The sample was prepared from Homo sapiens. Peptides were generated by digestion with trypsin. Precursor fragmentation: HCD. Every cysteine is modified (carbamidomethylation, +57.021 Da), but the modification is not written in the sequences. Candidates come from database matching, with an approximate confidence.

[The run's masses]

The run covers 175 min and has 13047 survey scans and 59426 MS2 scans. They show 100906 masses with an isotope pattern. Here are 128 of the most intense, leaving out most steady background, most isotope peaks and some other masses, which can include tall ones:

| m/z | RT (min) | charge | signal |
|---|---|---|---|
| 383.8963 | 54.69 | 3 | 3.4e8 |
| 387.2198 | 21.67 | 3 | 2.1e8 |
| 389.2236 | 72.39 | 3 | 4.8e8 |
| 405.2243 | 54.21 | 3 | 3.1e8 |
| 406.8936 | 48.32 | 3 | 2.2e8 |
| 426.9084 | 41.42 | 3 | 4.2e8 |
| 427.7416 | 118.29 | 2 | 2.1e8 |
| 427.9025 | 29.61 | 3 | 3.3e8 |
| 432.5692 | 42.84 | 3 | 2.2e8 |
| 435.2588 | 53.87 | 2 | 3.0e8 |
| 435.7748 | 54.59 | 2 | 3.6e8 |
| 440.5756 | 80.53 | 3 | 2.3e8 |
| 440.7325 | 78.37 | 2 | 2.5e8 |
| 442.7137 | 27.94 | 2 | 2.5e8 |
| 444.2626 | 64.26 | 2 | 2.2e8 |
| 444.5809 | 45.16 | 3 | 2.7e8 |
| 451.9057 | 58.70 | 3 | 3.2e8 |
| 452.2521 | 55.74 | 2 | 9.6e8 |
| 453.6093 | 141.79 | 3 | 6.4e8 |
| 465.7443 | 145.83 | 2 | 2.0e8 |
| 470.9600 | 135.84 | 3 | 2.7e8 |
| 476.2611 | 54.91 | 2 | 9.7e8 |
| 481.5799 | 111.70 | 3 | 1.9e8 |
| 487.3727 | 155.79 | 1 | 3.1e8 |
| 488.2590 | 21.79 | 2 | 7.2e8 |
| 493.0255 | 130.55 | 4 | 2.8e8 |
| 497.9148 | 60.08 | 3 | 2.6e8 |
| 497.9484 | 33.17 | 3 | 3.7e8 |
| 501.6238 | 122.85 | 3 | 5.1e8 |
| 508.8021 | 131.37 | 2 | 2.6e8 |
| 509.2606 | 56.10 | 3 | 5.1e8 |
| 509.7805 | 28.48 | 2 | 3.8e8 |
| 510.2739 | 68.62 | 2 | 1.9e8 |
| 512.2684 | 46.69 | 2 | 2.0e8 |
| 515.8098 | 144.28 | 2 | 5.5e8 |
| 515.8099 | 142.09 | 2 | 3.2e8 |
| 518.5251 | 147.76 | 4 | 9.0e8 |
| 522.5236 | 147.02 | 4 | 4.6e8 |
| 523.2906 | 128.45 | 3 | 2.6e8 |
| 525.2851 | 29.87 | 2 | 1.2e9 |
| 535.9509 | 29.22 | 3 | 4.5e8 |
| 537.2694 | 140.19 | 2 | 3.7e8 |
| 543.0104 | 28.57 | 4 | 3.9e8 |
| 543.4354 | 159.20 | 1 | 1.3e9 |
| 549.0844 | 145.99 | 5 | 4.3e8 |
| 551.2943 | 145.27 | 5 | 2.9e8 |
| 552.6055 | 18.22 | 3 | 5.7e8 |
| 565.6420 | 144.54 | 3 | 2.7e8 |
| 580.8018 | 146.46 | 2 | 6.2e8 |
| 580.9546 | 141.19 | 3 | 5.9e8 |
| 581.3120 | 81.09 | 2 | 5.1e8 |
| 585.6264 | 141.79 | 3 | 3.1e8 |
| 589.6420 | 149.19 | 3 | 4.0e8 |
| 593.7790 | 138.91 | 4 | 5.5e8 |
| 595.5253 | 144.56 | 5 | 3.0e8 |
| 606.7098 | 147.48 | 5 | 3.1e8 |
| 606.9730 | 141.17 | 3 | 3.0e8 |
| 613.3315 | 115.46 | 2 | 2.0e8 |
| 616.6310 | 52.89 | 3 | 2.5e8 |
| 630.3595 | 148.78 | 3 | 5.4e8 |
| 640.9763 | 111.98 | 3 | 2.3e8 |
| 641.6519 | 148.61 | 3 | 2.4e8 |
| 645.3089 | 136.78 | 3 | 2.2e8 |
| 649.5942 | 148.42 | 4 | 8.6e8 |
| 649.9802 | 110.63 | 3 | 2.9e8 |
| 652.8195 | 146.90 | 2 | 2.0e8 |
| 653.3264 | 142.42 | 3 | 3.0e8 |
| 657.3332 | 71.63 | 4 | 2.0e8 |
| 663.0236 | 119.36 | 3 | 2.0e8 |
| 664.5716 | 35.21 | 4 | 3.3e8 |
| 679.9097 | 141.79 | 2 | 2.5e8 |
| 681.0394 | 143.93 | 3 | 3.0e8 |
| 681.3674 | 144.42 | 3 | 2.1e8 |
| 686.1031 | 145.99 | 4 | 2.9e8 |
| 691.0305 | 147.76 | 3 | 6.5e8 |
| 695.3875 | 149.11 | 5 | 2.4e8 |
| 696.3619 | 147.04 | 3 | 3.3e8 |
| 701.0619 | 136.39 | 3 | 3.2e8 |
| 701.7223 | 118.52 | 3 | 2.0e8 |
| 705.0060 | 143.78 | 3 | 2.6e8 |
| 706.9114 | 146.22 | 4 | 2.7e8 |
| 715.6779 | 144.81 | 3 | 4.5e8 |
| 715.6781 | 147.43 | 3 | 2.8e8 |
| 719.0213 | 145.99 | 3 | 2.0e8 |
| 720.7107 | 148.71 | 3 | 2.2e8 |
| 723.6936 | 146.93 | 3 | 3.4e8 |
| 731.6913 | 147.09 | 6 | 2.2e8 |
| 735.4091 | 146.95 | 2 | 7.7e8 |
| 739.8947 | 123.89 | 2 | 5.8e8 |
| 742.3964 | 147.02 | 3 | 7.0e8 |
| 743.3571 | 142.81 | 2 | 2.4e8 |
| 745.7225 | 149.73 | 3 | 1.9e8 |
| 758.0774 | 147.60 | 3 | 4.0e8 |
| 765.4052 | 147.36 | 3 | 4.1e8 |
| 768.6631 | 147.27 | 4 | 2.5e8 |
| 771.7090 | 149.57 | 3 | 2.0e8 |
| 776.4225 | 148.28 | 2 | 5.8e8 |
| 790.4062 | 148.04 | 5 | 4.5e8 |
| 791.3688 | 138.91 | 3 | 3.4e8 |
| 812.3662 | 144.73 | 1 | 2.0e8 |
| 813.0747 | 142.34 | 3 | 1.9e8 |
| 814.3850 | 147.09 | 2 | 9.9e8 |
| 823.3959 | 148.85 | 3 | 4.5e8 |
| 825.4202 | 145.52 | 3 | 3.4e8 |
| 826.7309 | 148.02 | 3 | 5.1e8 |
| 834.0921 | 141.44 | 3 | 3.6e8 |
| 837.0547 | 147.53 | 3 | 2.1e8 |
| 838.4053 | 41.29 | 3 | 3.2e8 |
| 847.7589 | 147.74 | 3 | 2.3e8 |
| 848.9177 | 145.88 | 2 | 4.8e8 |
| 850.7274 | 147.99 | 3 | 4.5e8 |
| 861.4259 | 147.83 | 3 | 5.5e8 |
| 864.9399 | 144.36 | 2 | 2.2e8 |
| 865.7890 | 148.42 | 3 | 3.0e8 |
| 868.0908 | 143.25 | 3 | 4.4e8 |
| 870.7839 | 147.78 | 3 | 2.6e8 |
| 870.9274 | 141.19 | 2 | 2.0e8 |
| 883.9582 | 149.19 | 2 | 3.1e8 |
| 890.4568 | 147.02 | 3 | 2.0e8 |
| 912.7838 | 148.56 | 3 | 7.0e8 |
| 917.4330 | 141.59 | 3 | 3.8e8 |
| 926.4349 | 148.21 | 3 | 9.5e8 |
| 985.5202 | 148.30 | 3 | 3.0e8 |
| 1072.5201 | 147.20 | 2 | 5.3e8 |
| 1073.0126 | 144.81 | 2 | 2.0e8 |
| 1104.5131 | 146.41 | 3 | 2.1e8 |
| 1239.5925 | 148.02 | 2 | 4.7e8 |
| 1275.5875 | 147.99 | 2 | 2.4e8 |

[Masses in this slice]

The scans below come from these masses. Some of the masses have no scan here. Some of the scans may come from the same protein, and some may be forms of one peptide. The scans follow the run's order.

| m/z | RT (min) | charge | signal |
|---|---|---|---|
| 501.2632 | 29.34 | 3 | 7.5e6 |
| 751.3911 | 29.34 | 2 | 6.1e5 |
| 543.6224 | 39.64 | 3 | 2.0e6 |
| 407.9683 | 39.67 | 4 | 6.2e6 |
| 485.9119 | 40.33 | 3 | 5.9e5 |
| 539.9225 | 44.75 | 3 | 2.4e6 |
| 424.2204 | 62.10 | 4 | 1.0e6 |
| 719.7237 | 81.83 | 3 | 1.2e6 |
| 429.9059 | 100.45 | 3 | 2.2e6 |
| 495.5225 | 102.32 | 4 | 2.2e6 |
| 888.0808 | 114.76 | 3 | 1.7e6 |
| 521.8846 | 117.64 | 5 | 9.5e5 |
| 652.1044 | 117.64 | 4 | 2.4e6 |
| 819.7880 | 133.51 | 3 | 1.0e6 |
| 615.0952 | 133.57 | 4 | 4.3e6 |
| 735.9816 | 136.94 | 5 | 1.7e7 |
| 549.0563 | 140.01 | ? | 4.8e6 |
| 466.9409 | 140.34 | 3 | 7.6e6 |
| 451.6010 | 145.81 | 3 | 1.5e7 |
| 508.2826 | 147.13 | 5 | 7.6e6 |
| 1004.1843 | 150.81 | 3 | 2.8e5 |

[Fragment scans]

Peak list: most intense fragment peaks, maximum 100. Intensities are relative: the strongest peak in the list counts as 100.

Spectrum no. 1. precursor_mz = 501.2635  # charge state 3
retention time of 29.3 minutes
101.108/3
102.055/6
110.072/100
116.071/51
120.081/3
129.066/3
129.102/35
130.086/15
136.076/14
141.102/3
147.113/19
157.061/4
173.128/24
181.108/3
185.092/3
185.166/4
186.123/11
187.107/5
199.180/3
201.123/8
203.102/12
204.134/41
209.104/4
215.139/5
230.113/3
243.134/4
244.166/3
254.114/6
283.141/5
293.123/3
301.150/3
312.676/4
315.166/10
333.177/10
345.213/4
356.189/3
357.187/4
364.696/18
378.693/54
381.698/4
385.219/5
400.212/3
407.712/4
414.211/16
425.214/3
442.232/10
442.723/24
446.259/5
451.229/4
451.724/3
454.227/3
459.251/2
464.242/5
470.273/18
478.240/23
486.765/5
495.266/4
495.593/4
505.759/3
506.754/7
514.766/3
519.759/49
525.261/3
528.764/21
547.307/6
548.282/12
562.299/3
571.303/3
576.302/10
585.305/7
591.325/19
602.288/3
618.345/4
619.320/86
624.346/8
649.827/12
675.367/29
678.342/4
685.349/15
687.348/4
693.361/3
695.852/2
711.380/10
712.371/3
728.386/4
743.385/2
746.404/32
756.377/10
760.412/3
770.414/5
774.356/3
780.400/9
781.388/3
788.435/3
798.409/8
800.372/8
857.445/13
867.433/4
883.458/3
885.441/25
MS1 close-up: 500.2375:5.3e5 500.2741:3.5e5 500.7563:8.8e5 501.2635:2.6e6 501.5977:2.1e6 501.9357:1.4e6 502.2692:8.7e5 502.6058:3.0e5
Likeliest peptide: REVYAHAGATLEGK
Posterior probability: 0.99
Protein: Kelch-like protein 22 (KLHL22, Q53GT1)
What each peak is: 101.11 is immonium K; 102.06 is immonium E; 110.07 is immonium H; 129.07 is int AG; 129.10 is y1-H2O; 130.09 is y1-NH3; 136.08 is immonium Y; 147.11 is y1; 181.11 is int AH-CO; 186.12 is y2-H2O; 187.11 is y2-NH3; 204.13 is y2; 209.10 is int AH; 215.14 is int TL; 230.11 is int GAT; 243.13 is int LE; 301.15 is int AGAT; 315.17 is y3-H2O; 333.18 is y3; 378.69 is b6^2; 385.22 is b3; 414.21 is b7^2; 442.23 is y9^2; 442.72 is b8^2; 446.26 is y4; 478.24 is b9^2; 495.59 is prec-NH3^3; 519.76 is b10-H2O^2; 528.76 is b10^2; 547.31 is y5; 548.28 is b4; 576.30 is b11-H2O^2; 585.31 is b11^2; 591.33 is a5; 602.29 is b5-NH3; 618.35 is y6; 619.32 is b5; 649.83 is b12^2; 675.37 is y7; 678.34 is b13^2; 728.39 is y8-H2O; 746.40 is y8; 756.38 is b6; 883.46 is y9

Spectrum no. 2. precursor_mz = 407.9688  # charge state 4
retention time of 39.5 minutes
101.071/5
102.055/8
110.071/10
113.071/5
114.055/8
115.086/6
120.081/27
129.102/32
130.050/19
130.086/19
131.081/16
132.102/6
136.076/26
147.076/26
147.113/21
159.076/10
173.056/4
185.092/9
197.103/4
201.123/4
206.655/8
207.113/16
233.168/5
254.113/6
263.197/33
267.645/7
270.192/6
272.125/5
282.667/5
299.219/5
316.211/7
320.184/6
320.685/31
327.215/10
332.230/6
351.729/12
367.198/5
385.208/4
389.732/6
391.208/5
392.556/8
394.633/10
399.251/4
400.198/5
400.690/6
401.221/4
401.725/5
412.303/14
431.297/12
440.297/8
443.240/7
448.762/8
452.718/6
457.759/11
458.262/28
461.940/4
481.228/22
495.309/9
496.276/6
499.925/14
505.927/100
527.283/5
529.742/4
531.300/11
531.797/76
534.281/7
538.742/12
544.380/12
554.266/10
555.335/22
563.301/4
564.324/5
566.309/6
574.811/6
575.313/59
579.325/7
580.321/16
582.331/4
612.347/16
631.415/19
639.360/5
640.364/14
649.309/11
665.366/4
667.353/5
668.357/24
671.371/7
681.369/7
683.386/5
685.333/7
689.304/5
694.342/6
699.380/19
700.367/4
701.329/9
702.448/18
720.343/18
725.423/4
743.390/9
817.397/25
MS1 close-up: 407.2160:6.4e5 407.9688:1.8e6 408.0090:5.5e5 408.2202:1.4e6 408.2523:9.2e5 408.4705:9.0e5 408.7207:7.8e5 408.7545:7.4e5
Likeliest peptide: IGRIIDGSPADRCAK
Posterior probability: 0.99
Protein: Membrane-associated guanylate kinase, WW and PDZ domain-containing protein 2 (MAGI2, Q86UL8)
What each peak is: 129.10 is y1-H2O; 130.09 is y1-NH3; 147.11 is y1; 201.12 is y2-NH3; 267.65 is y4^2; 299.22 is a3; 327.22 is b3; 400.20 is y7-H2O^2; 400.69 is y7-NH3^2; 412.30 is a4; 440.30 is b4; 452.72 is y8^2; 481.23 is y9^2; 505.93 is y14^3; 529.74 is y10-H2O^2; 534.28 is y4; 538.74 is y10^2; 649.31 is y5; 720.34 is y6; 725.42 is b7; 817.40 is y7

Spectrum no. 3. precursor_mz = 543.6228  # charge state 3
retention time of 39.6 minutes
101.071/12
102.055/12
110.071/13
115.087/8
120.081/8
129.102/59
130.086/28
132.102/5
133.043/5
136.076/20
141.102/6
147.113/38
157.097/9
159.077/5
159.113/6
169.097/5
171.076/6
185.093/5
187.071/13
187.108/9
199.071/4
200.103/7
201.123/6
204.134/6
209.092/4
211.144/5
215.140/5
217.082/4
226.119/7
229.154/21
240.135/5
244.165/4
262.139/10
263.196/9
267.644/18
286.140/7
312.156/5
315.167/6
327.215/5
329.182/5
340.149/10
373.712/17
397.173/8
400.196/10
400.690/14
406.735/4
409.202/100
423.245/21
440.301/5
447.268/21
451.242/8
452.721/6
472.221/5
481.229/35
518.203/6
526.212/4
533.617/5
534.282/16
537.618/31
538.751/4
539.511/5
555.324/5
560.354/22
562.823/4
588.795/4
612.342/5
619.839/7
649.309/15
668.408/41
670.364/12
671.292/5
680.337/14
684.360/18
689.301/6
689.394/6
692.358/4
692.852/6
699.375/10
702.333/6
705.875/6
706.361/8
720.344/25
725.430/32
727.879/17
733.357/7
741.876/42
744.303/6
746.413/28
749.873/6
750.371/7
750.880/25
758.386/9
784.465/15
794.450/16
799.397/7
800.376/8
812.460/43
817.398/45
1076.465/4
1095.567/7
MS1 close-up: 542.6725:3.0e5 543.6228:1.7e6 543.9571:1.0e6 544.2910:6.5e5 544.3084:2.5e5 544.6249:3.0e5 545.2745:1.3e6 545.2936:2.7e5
Same neutral mass as scan 2, in a different charge state and at about the same time. The peaks in common include that scan's y1, y4, y4^2, y5, y6, y7, y8^2 and y9^2.
Likeliest peptide: IGRIIDGSPADRCAK
Posterior probability: 0.99
Protein: Membrane-associated guanylate kinase, WW and PDZ domain-containing protein 2 (MAGI2, Q86UL8)
What each peak is: 129.10 is y1-H2O; 130.09 is y1-NH3; 133.04 is immonium C(cam); 141.10 is int PA-CO; 147.11 is y1; 157.10 is int SP-CO; 159.08 is int AD-CO; 169.10 is int PA; 185.09 is int SP; 187.07 is int AD; 201.12 is y2-NH3; 267.64 is y4^2; 286.14 is int IDG; 327.22 is b3; 400.20 is y7-H2O^2; 400.69 is y7-NH3^2; 406.74 is b8^2; 409.20 is y7^2; 440.30 is b4; 452.72 is y8^2; 472.22 is y9-H2O^2; 481.23 is y9^2; 534.28 is y4; 537.62 is prec-H2O^3; 649.31 is y5; 668.41 is b6; 671.29 is int PADRCA; 702.33 is y6-H2O; 706.36 is b13^2; 720.34 is y6; 725.43 is b7; 733.36 is b14-NH3^2; 741.88 is b14^2; 749.87 is y14-NH3^2; 750.37 is y14-NH3^2 M+1; 758.39 is y14^2; 784.47 is a8; 794.45 is b8-H2O; 799.40 is y7-H2O; 800.38 is y7-NH3; 812.46 is b8; 817.40 is y7; 1095.57 is b11

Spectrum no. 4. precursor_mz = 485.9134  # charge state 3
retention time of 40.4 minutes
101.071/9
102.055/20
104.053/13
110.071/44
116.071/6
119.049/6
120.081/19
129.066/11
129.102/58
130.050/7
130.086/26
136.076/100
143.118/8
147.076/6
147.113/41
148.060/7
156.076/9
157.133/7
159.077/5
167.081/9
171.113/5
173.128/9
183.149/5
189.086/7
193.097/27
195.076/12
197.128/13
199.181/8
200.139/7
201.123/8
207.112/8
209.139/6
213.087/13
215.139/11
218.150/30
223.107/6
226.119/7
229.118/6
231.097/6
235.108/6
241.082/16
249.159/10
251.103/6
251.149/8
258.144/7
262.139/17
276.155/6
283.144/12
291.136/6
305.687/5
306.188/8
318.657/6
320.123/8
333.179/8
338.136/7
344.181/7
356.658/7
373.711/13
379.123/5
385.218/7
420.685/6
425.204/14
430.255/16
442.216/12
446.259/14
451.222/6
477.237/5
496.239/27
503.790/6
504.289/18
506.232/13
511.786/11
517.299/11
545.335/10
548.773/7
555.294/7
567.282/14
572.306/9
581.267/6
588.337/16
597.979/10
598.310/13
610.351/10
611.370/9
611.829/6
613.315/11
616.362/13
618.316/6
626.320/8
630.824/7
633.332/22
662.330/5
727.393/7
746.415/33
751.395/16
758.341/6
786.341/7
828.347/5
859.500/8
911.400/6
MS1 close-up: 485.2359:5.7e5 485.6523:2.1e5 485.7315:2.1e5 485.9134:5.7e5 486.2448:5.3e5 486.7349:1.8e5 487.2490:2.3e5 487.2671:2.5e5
Likeliest peptide: KDHAEMQAVIDAK
Posterior probability: 0.99
Protein: Ras GTPase-activating protein nGAP (RASAL2, Q9UJF2)
What each peak is: 101.07 is immonium Q; 102.06 is immonium E; 104.05 is immonium M; 110.07 is immonium H; 129.10 is y1-H2O; 130.09 is y1-NH3; 147.11 is y1; 200.14 is y2-H2O; 201.12 is y2-NH3; 218.15 is y2; 226.12 is b2-H2O; 291.14 is b5^2; 333.18 is y3; 356.66 is b6^2; 420.69 is b7^2; 446.26 is y4; 545.34 is y5; 581.27 is b5; 616.36 is y6; 727.39 is y7-NH3; 911.40 is b8

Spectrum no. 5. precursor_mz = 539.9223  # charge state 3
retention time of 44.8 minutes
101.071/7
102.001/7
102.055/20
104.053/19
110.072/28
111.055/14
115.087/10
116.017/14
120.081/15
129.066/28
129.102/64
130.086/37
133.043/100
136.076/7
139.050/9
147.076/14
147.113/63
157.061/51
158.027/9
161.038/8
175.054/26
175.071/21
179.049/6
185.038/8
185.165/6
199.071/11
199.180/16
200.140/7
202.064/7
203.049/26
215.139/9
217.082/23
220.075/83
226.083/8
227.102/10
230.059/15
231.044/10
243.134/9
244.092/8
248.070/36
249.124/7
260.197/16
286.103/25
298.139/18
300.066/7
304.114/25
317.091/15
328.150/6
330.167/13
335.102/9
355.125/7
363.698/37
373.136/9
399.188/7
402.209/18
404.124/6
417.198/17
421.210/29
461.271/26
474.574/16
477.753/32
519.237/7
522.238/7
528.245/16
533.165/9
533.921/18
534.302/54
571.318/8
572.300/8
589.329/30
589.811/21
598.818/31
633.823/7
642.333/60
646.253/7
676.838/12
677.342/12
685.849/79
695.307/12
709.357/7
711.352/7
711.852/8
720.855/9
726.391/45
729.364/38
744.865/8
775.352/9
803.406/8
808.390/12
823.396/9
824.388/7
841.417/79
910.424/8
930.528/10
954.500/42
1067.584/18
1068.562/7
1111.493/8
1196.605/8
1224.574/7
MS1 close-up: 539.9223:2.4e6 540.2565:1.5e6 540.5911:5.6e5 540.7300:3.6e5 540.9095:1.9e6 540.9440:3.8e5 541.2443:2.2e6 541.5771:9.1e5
Likeliest peptide: CSSSELIDHQSNLK
Posterior probability: 0.99
Protein: Ras GTPase-activating protein nGAP (RASAL2, Q9UJF2)
What each peak is: 101.07 is immonium Q; 102.06 is immonium E; 110.07 is immonium H; 129.10 is y1-H2O; 130.09 is y1-NH3; 133.04 is a1; 147.08 is int SS-CO; 147.11 is y1; 157.06 is int SS-H2O; 175.07 is int SS; 199.07 is int SE-H2O; 215.14 is int EL-CO; 217.08 is int SE; 220.08 is a2; 230.06 is b2-H2O; 243.13 is int EL; 248.07 is b2; 260.20 is y2; 286.10 is int SSE-H2O; 304.11 is int SSE; 317.09 is b3-H2O; 330.17 is int SEL; 335.10 is b3; 363.70 is y6^2; 404.12 is b4-H2O; 417.20 is int SSEL; 421.21 is y7^2; 461.27 is y4; 477.75 is y8^2; 533.17 is b5-H2O; 533.92 is prec-H2O^3; 571.32 is y5-H2O; 572.30 is y5-NH3; 589.33 is y5; 589.81 is y10-H2O^2; 598.82 is y10^2; 633.82 is y11-NH3^2; 642.33 is y11^2; 646.25 is b6-H2O; 676.84 is y12-H2O^2; 677.34 is y12-NH3^2; 685.85 is y12^2; 709.36 is y6-NH3; 720.86 is y13-NH3^2; 726.39 is y6; 729.36 is y13^2; 824.39 is y7-NH3; 841.42 is y7; 954.50 is y8; 1067.58 is y9

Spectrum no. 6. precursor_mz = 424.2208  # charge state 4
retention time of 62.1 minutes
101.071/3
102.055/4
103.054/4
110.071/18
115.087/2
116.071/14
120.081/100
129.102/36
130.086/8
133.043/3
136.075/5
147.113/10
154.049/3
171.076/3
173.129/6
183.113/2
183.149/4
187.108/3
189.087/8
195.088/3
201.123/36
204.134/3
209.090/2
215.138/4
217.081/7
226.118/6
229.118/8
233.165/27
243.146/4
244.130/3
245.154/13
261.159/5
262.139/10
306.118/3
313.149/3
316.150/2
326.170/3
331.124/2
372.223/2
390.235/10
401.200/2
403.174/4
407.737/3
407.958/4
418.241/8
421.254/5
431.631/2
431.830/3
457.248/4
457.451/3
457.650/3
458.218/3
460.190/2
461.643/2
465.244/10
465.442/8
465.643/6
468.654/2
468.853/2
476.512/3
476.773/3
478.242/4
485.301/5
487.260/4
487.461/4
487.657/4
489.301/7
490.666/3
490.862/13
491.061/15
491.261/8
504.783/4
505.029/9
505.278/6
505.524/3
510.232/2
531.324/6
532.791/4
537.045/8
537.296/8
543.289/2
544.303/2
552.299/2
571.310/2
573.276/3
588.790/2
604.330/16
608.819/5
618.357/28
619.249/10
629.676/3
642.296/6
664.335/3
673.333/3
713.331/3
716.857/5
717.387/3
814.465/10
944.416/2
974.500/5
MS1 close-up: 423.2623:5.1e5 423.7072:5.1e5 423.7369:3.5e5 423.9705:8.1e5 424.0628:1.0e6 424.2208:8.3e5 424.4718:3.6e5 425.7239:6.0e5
Likeliest peptide: FLSENKCPLDVKDK at M+1
Posterior probability: 0.99
Protein: Death-associated protein kinase 1 (DAPK1, P53355)
What each peak is: 102.06 is immonium E; 120.08 is immonium F; 129.10 is y1-H2O; 130.09 is y1-NH3; 133.04 is immonium C(cam); 147.11 is y1; 187.11 is y3-NH3^2; 233.17 is a2; 243.15 is b2-H2O; 244.13 is y2-H2O; 245.15 is y4^2; 261.16 is b2; 262.14 is y2; 326.17 is int PLD; 331.12 is int SEN; 372.22 is y3-H2O; 390.24 is y3; 403.17 is int NKC; 407.74 is y7^2; 478.24 is y12^3; 489.30 is y4; 543.29 is y9-NH3^2; 604.33 is y5; 608.82 is y10^2; 664.34 is y11-H2O^2; 716.86 is y12^2; 814.47 is y7; 974.50 is y8

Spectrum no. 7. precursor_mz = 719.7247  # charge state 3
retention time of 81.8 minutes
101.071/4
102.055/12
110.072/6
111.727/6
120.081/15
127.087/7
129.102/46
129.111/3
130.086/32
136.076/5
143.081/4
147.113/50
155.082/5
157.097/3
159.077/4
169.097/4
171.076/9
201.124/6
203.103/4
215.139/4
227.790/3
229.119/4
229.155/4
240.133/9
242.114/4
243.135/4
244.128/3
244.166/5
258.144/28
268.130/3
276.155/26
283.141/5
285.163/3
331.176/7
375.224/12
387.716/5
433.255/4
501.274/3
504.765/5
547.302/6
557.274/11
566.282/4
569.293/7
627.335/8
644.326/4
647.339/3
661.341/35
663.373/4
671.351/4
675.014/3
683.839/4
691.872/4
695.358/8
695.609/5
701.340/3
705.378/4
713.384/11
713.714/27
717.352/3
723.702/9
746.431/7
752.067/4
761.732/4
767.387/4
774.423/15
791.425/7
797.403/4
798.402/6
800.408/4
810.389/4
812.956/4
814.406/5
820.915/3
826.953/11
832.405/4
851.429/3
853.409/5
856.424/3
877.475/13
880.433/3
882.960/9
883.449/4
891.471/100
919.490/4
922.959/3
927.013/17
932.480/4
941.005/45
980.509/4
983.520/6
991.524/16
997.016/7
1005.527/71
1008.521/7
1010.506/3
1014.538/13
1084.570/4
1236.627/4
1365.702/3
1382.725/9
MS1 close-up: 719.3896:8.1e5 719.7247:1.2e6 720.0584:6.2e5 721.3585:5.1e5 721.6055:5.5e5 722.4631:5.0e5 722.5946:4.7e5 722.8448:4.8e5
Likeliest peptide: RIYNNIPANLRQQAEVEK at M+1
Posterior probability: 0.99
Protein: ATP-dependent clpX-like chaperone, mitochondrial (CLPX, O76031)
What each peak is: 101.07 is immonium Q; 102.06 is immonium E; 127.09 is b2-NH3^2; 129.10 is y1-H2O; 129.11 is a1; 130.09 is y1-NH3; 136.08 is immonium Y; 147.11 is y1; 169.10 is int PA; 201.12 is int EV-CO; 229.12 is int EV; 258.14 is y2-H2O; 276.16 is y2; 283.14 is int PAN; 331.18 is b5^2; 375.22 is y3; 387.72 is b6^2; 433.26 is b3; 547.30 is b4; 661.34 is b5; 663.37 is b11^2; 691.87 is y12^2; 713.38 is prec-H2O^3; 713.71 is prec-NH3^3; 746.43 is a6; 774.42 is b6; 791.43 is b13^2; 826.95 is b14^2; 882.96 is b15-NH3^2; 891.47 is b15^2; 941.01 is b16^2; 991.52 is y17-H2O^2; 997.02 is b17-NH3^2; 1005.53 is b17^2; 1365.70 is y12-NH3; 1382.73 is y12

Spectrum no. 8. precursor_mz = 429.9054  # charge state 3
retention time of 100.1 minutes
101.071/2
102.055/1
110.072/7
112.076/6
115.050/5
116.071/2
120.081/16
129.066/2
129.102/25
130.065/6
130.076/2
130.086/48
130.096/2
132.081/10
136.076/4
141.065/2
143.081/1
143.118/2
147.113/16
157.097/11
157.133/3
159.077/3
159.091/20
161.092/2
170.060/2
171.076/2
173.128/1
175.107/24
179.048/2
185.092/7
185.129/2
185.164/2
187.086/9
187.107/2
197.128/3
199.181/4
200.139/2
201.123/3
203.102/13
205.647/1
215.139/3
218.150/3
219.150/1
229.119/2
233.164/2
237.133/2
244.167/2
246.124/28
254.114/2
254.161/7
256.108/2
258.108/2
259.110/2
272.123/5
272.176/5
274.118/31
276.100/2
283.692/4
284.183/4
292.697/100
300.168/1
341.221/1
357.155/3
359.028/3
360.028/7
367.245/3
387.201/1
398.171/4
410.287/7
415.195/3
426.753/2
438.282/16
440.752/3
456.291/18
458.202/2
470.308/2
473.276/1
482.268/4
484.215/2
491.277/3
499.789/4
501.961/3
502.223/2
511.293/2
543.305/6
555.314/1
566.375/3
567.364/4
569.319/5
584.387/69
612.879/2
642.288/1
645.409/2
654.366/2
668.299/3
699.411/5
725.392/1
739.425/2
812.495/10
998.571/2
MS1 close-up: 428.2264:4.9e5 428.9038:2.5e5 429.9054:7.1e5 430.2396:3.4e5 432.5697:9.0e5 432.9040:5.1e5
Likeliest peptide: TTSWLDPRLAK
Posterior probability: 0.99
Protein: Membrane-associated guanylate kinase, WW and PDZ domain-containing protein 2 (MAGI2, Q86UL8)
What each peak is: 129.10 is y1-H2O; 130.09 is y1-NH3; 147.11 is y1; 157.13 is int LA-CO; 159.09 is immonium W; 175.11 is a2; 185.09 is b2-H2O; 185.13 is int LA; 200.14 is y2-H2O; 201.12 is y2-NH3; 203.10 is b2; 218.15 is y2; 229.12 is int LD; 244.17 is y4^2; 246.12 is int SW-CO; 254.16 is int PR; 256.11 is int SW-H2O; 272.12 is b3-H2O; 272.18 is int WL-CO; 274.12 is int SW; 284.18 is y5-NH3^2; 292.70 is y5^2; 300.17 is int WL; 367.25 is int PRL; 387.20 is int SWL; 415.20 is int WLD; 438.28 is int PRLA; 458.20 is b4-H2O; 470.31 is y4-NH3; 482.27 is int LDPR; 491.28 is y8-NH3^2; 499.79 is y8^2; 543.31 is y9^2; 567.36 is y5-NH3; 584.39 is y5; 699.41 is y6; 812.50 is y7; 998.57 is y8

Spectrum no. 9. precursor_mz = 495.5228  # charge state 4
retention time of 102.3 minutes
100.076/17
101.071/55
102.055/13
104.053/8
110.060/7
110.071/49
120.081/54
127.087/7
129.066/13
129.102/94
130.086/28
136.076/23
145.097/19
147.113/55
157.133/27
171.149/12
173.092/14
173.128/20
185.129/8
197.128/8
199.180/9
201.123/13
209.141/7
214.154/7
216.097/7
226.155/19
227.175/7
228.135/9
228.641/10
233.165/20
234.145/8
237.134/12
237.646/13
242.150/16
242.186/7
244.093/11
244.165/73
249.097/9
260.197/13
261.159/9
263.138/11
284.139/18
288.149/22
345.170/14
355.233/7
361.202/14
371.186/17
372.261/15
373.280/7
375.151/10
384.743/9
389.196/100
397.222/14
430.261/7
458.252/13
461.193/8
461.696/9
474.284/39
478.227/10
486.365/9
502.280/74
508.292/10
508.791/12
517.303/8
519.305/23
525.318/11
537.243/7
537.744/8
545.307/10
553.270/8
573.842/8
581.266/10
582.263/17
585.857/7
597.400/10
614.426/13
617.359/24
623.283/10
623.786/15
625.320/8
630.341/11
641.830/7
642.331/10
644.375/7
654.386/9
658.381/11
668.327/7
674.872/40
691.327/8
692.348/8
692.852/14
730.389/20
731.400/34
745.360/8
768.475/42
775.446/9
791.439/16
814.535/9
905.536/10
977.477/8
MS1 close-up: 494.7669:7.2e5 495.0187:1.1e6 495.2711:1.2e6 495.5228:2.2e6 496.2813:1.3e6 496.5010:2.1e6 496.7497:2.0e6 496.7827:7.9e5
Likeliest peptide: RMTIQDSLQHPWIKPK at M+1
Posterior probability: 0.99
Protein: Death-associated protein kinase 1 (DAPK1, P53355)
What each peak is: 101.07 is immonium Q; 104.05 is immonium M; 110.07 is immonium H; 129.10 is y1-H2O; 130.09 is y1-NH3; 147.11 is y1; 226.16 is y2-H2O; 244.17 is y2; 288.15 is b2; 355.23 is y3-NH3; 361.20 is a3; 371.19 is b3-H2O; 372.26 is y3; 384.74 is y6^2; 389.20 is b3; 397.22 is int PWI; 474.28 is a4; 502.28 is b4; 508.79 is y8-NH3^2; 517.30 is y8^2; 525.32 is int PWIK; 573.84 is y9^2; 617.36 is y10^2; 630.34 is b5; 674.87 is y11^2; 730.39 is y12-NH3^2; 745.36 is b6; 768.48 is y6; 905.54 is y7

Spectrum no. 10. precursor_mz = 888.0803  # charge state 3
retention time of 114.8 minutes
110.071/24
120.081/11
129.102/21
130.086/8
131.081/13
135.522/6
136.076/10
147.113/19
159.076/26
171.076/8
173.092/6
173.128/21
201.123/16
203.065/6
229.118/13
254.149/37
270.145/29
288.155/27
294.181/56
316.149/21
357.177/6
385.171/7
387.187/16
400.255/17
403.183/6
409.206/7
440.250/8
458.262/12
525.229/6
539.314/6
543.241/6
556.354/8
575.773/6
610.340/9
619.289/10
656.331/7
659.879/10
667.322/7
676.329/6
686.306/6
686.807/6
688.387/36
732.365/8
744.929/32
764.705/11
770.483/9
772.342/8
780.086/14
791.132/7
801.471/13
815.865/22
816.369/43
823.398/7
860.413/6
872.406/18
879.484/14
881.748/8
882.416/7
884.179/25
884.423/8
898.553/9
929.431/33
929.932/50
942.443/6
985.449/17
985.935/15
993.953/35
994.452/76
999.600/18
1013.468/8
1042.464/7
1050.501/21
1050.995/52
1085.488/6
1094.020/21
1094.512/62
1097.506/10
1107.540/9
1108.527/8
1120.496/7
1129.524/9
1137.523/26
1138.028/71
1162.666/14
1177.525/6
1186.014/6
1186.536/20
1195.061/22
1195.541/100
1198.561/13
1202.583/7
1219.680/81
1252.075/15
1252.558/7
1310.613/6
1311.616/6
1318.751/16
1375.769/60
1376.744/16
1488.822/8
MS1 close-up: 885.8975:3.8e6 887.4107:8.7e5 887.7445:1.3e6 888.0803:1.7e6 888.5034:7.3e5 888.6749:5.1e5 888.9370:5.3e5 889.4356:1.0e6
Likeliest peptide: ASIDSSLENLSTASSRSQSNSEDFK at M+2
Posterior probability: 0.85
Other possibilities: ASIDSSLEN(+0.98)LSTASSRSQSNSEDFK at M+1 (0.15)
A deamidated peptide is hard to tell from a heavier isotope of the unmodified one.
Protein: Ras GTPase-activating protein nGAP (RASAL2, Q9UJF2)
What each peak is (first sequence): 120.08 is immonium F; 129.10 is y1-H2O; 130.09 is y1-NH3; 131.08 is a2; 147.11 is y1; 159.08 is b2; 254.15 is b3-H2O; 270.15 is int SSL-H2O; 288.16 is int SSL; 294.18 is y2; 316.15 is int SID; 357.18 is int LEN; 387.19 is b4; 403.18 is int SIDS; 409.21 is y3; 543.24 is b6-H2O; 656.33 is b7-H2O; 686.31 is y12^2; 686.81 is y12^2 M+1; 772.34 is y14^2; 815.87 is y15^2; 816.37 is y15^2 M+1; 872.41 is y16^2; 881.75 is prec-NH3^3; 929.43 is y17^2; 929.93 is y17^2 M+1; 985.45 is y18-NH3^2; 993.95 is y18^2; 994.45 is y18^2 M+1; 1013.47 is b10-NH3; 1050.50 is y19^2; 1051.00 is y19^2 M+1; 1085.49 is y20-NH3^2; 1094.02 is y20^2; 1094.51 is y20^2 M+1; 1137.52 is y21^2; 1138.03 is y21^2 M+1; 1186.01 is y22-H2O^2; 1186.54 is y22-NH3^2

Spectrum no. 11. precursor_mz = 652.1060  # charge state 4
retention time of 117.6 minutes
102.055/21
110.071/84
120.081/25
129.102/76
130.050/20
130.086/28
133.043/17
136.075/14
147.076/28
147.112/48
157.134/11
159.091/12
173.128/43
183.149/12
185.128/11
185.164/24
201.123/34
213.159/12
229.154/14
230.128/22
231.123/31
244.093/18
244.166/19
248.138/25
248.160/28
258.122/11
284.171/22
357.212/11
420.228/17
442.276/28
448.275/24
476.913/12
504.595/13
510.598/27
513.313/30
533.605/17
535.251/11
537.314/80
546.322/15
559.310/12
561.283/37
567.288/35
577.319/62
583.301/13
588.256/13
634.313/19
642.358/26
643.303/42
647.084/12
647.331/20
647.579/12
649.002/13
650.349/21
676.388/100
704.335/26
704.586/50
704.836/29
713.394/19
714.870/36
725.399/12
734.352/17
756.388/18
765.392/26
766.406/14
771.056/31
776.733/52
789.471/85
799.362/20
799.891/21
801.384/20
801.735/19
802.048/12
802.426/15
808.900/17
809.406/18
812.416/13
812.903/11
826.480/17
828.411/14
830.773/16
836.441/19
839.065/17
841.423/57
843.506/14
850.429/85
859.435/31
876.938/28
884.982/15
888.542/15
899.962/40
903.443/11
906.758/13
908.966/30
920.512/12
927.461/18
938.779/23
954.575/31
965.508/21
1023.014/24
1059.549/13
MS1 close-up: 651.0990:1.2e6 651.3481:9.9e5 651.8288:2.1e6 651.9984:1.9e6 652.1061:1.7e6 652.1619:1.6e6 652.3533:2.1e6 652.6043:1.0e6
Likeliest peptide: VTGPRLSGGHSLHETSTVLVETVTK
Posterior probability: 0.99
Protein: Filamin-C (FLNC, Q14315)
What each peak is: 102.06 is immonium E; 110.07 is immonium H; 129.10 is y1-H2O; 130.09 is y1-NH3; 147.11 is y1; 173.13 is a2; 201.12 is b2; 248.16 is y2; 448.28 is y4; 476.91 is b14^3; 510.60 is b15^3; 559.31 is y5-H2O; 577.32 is y5; 650.35 is b13^2; 676.39 is y6; 714.87 is b14^2; 756.39 is b15-H2O^2; 765.39 is b15^2; 789.47 is y7; 802.43 is y23^3; 850.43 is b17-H2O^2; 859.44 is b17^2; 888.54 is y8; 899.96 is b18-H2O^2; 908.97 is b18^2; 965.51 is b19^2

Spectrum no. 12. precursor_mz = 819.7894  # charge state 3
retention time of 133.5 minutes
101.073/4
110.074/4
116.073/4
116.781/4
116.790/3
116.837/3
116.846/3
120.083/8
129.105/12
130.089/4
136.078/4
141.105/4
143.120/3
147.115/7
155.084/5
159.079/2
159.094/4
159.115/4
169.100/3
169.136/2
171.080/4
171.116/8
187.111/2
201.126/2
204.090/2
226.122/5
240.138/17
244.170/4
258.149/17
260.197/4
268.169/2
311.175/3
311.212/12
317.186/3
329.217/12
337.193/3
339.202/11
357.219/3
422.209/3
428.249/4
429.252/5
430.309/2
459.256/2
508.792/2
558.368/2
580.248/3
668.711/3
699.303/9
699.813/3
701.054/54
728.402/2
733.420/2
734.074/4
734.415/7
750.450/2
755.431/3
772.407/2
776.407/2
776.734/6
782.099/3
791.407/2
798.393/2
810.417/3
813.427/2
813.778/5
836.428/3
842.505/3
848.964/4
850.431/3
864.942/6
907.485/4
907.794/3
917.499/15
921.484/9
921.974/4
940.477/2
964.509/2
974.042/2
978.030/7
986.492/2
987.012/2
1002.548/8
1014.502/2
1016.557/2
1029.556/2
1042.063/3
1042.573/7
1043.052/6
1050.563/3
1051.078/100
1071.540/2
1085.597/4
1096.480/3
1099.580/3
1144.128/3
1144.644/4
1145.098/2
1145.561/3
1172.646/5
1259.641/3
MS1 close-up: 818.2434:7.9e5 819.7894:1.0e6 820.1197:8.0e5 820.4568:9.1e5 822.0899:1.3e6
Likeliest peptide: IGSVPGIHQLRDVGGEGVQQGLLK
Posterior probability: 0.99
Protein: ATP-dependent clpX-like chaperone, mitochondrial (CLPX, O76031)
What each peak is: 110.07 is immonium H; 130.09 is y1-NH3; 143.12 is a2; 147.12 is y1; 171.12 is b2; 240.14 is b3-H2O; 258.15 is b3; 260.20 is y2; 329.22 is a4; 339.20 is b4-H2O; 357.22 is b4; 430.31 is y4; 558.37 is y5; 728.40 is y14^2; 734.07 is y21^3; 734.42 is y21^3 M+1; 782.10 is y23^3; 813.78 is prec-H2O^3; 842.51 is y8; 848.96 is y16^2; 917.50 is y17^2; 974.04 is y18^2; 1002.55 is y19^2; 1042.06 is y20-H2O^2; 1042.57 is y20-NH3^2; 1043.05 is b21^2; 1051.08 is y20^2; 1085.60 is y11; 1099.58 is b22^2; 1144.13 is y22^2; 1172.65 is y23^2

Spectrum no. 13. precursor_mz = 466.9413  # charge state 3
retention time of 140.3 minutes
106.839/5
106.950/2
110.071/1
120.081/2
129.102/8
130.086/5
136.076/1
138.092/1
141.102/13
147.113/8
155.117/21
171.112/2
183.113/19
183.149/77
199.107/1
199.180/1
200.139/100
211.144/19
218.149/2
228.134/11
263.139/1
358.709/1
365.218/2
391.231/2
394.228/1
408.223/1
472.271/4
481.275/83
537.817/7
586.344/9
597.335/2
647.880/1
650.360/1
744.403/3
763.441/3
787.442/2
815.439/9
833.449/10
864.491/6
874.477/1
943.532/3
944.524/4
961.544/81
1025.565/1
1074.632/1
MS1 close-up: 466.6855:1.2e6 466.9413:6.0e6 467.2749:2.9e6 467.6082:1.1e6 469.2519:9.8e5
Likeliest peptide: NIPIPTLREFAK
Posterior probability: 0.99
Protein: Tropomodulin-2 (TMOD2, Q9NZR1)
What each peak is: 120.08 is immonium F; 129.10 is y1-H2O; 130.09 is y1-NH3; 147.11 is y1; 171.11 is int PT-CO; 183.11 is y3^2; 183.15 is int IP-CO; 199.11 is int PT; 200.14 is a2; 211.14 is int IP; 218.15 is y2; 228.13 is b2; 365.22 is y3; 391.23 is y10^3; 472.27 is y8-H2O^2; 481.28 is y8^2; 537.82 is y9^2; 586.34 is y10^2; 597.34 is int PTLRE; 650.36 is y5; 744.40 is int PTLREF; 763.44 is y6; 864.49 is y7; 943.53 is y8-H2O; 944.52 is y8-NH3; 961.54 is y8; 1074.63 is y9

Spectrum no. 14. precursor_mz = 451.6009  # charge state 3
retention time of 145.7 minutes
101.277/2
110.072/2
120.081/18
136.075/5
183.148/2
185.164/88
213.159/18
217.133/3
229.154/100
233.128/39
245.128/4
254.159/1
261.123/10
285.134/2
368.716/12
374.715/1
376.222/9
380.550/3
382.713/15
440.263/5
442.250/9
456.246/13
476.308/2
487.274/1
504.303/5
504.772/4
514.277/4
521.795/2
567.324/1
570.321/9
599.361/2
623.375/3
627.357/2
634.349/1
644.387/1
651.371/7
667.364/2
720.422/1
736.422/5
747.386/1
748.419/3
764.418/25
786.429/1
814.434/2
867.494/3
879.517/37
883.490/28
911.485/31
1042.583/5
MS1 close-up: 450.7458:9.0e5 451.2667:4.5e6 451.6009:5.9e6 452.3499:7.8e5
Likeliest peptide: unassigned

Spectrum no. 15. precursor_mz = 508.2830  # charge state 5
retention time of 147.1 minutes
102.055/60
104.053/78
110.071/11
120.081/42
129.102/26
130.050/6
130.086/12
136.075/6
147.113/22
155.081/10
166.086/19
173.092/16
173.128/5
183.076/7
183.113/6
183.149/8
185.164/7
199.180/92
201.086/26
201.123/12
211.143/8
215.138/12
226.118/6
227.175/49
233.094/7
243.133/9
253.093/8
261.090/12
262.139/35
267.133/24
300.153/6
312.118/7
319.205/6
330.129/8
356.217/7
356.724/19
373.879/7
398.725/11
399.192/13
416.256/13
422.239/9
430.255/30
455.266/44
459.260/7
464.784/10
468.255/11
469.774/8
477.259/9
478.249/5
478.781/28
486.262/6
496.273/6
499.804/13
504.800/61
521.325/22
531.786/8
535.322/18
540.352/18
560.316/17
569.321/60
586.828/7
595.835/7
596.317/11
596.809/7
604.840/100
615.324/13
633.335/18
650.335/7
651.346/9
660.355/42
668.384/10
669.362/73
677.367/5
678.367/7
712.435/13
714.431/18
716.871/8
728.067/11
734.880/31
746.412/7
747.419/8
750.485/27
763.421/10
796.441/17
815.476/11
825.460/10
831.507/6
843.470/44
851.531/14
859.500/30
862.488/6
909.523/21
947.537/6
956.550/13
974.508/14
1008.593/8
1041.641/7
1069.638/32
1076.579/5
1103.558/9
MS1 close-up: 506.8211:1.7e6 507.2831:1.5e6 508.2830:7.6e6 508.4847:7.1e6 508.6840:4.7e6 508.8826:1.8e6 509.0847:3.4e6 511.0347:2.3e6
Likeliest peptide: LLETVRFPLMEAEVLQRLHDK
Posterior probability: 0.99
Protein: Kelch-like protein 22 (KLHL22, Q53GT1)
What each peak is: 102.06 is immonium E; 104.05 is immonium M; 110.07 is immonium H; 120.08 is immonium F; 129.10 is y1-H2O; 130.09 is y1-NH3; 147.11 is y1; 173.09 is int EA-CO; 173.13 is int TV-CO; 183.08 is int EA-H2O; 183.11 is int TV-H2O; 183.15 is int PL-CO; 199.18 is a2; 201.09 is int EA; 201.12 is int TV; 211.14 is int PL; 215.14 is int LE-CO; 227.18 is b2; 233.09 is int ME-CO; 243.13 is int LE; 253.09 is int HD; 261.09 is int ME; 262.14 is y2; 300.15 is int AEV; 312.12 is int EAE-H2O; 330.13 is int EAE; 356.22 is b3; 356.72 is b6^2; 398.73 is y6^2; 430.26 is b7^2; 455.27 is y7^2; 469.77 is b8-H2O^2; 478.78 is b8^2; 486.26 is int ETVR; 504.80 is y8^2; 535.32 is b9^2; 560.32 is y9-H2O^2; 569.32 is y9^2; 595.84 is y10-H2O^2; 604.84 is y10^2; 660.36 is y11-H2O^2; 668.38 is y5; 669.36 is y11^2; 712.44 is b6; 728.07 is y18^3; 734.88 is y12^2; 796.44 is y6; 831.51 is a7; 859.50 is b7; 909.52 is y7; 956.55 is b8; 1008.59 is y8; 1041.64 is a9; 1069.64 is b9

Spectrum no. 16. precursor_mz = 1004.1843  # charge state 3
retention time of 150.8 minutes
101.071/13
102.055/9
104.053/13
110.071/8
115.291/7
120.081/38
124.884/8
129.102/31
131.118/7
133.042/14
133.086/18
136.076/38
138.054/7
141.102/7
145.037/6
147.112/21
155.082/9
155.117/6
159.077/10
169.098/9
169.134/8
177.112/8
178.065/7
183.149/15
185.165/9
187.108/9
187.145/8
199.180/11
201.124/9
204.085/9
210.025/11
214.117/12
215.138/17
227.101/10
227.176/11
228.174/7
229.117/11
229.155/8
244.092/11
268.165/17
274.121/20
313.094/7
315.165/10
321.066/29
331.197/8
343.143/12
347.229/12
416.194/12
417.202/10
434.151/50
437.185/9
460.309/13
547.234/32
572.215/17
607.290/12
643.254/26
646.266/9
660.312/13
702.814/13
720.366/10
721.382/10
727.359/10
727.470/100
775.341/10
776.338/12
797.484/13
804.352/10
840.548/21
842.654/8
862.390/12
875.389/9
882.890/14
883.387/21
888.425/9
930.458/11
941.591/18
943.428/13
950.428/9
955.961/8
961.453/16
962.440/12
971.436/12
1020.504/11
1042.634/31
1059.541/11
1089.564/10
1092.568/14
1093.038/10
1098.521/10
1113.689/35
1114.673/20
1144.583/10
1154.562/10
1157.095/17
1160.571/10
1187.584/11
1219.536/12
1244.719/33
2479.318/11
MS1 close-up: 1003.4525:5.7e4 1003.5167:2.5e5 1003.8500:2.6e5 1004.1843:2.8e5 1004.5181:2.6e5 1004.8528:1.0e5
Likeliest peptide: CCLLLDSVCSTIENVMATTLPGLLTVK at M+2
Posterior probability: 0.85
Protein: Death-associated protein kinase 1 (DAPK1, P53355)
What each peak is: 102.06 is immonium E; 104.05 is immonium M; 129.10 is y1-H2O; 133.04 is a1; 147.11 is y1; 229.16 is y2-NH3; 268.17 is int LPG; 321.07 is b2; 347.23 is y3; 416.19 is int NVMA; 434.15 is b3; 460.31 is y4; 547.23 is b4; 660.31 is b5; 727.47 is y7; 775.34 is b6; 776.34 is b6 M+1; 840.55 is y8; 862.39 is b7; 941.59 is y9; 943.43 is b8-H2O; 961.45 is b8; 1042.63 is y10; 1113.69 is y11; 1244.72 is y12

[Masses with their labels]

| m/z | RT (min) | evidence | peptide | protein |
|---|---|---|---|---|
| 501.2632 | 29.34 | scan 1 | REVYAHAGATLEGK | KLHL22 |
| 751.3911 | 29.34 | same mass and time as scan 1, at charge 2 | REVYAHAGATLEGK | KLHL22 |
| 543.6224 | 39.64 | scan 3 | IGRIIDGSPADRCAK | MAGI2 |
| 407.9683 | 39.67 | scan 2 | IGRIIDGSPADRCAK | MAGI2 |
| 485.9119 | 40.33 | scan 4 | KDHAEMQAVIDAK | RASAL2 |
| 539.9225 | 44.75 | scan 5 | CSSSELIDHQSNLK | RASAL2 |
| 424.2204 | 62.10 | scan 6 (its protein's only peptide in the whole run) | FLSENKCPLDVKDK at M+1 | DAPK1 (rests on one peptide) |
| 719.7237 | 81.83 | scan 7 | RIYNNIPANLRQQAEVEK at M+1 | CLPX |
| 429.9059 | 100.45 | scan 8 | TTSWLDPRLAK | MAGI2 |
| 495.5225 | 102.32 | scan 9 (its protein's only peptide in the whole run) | RMTIQDSLQHPWIKPK at M+1 | DAPK1 (rests on one peptide) |
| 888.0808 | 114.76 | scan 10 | ASIDSSLENLSTASSRSQSNSEDFK at M+2 | RASAL2 |
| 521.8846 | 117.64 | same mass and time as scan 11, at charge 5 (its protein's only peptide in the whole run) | VTGPRLSGGHSLHETSTVLVETVTK | FLNC (rests on one peptide) |
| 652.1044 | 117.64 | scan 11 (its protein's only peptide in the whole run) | VTGPRLSGGHSLHETSTVLVETVTK | FLNC (rests on one peptide) |
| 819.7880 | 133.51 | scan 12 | IGSVPGIHQLRDVGGEGVQQGLLK | CLPX |
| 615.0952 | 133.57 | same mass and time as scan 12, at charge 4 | IGSVPGIHQLRDVGGEGVQQGLLK | CLPX |
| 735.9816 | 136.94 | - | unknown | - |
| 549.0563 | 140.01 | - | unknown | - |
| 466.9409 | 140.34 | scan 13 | NIPIPTLREFAK | TMOD2 |
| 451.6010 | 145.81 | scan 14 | unknown | - |
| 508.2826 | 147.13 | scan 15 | LLETVRFPLMEAEVLQRLHDK | KLHL22 |
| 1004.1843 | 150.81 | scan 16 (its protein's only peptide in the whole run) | CCLLLDSVCSTIENVMATTLPGLLTVK at M+2 | DAPK1 (rests on one peptide) |

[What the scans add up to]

- Scans 1 and 15: 2 peptides of Kelch-like protein 22 (KLHL22, Q53GT1). These scans cover residues 240-260 and 434-447 of its 634 residues.
- Scans 2, 3 and 8: 2 peptides of Membrane-associated guanylate kinase, WW and PDZ domain-containing protein 2 (MAGI2, Q86UL8). These scans cover residues 327-337 and 954-968 of its 1455 residues.
- Scans 4, 5 and 10: 3 peptides of Ras GTPase-activating protein nGAP (RASAL2, Q9UJF2). These scans cover residues 415-428, 798-822 and 1066-1078 of its 1139 residues.
- Scans 6, 9 and 16: 3 peptides of Death-associated protein kinase 1 (DAPK1, P53355). These scans cover residues 263-278, 430-443 and 1208-1234 of its 1430 residues.
- Scans 7 and 12: 2 peptides of ATP-dependent clpX-like chaperone, mitochondrial (CLPX, O76031). These scans cover residues 200-217 and 363-386 of its 633 residues.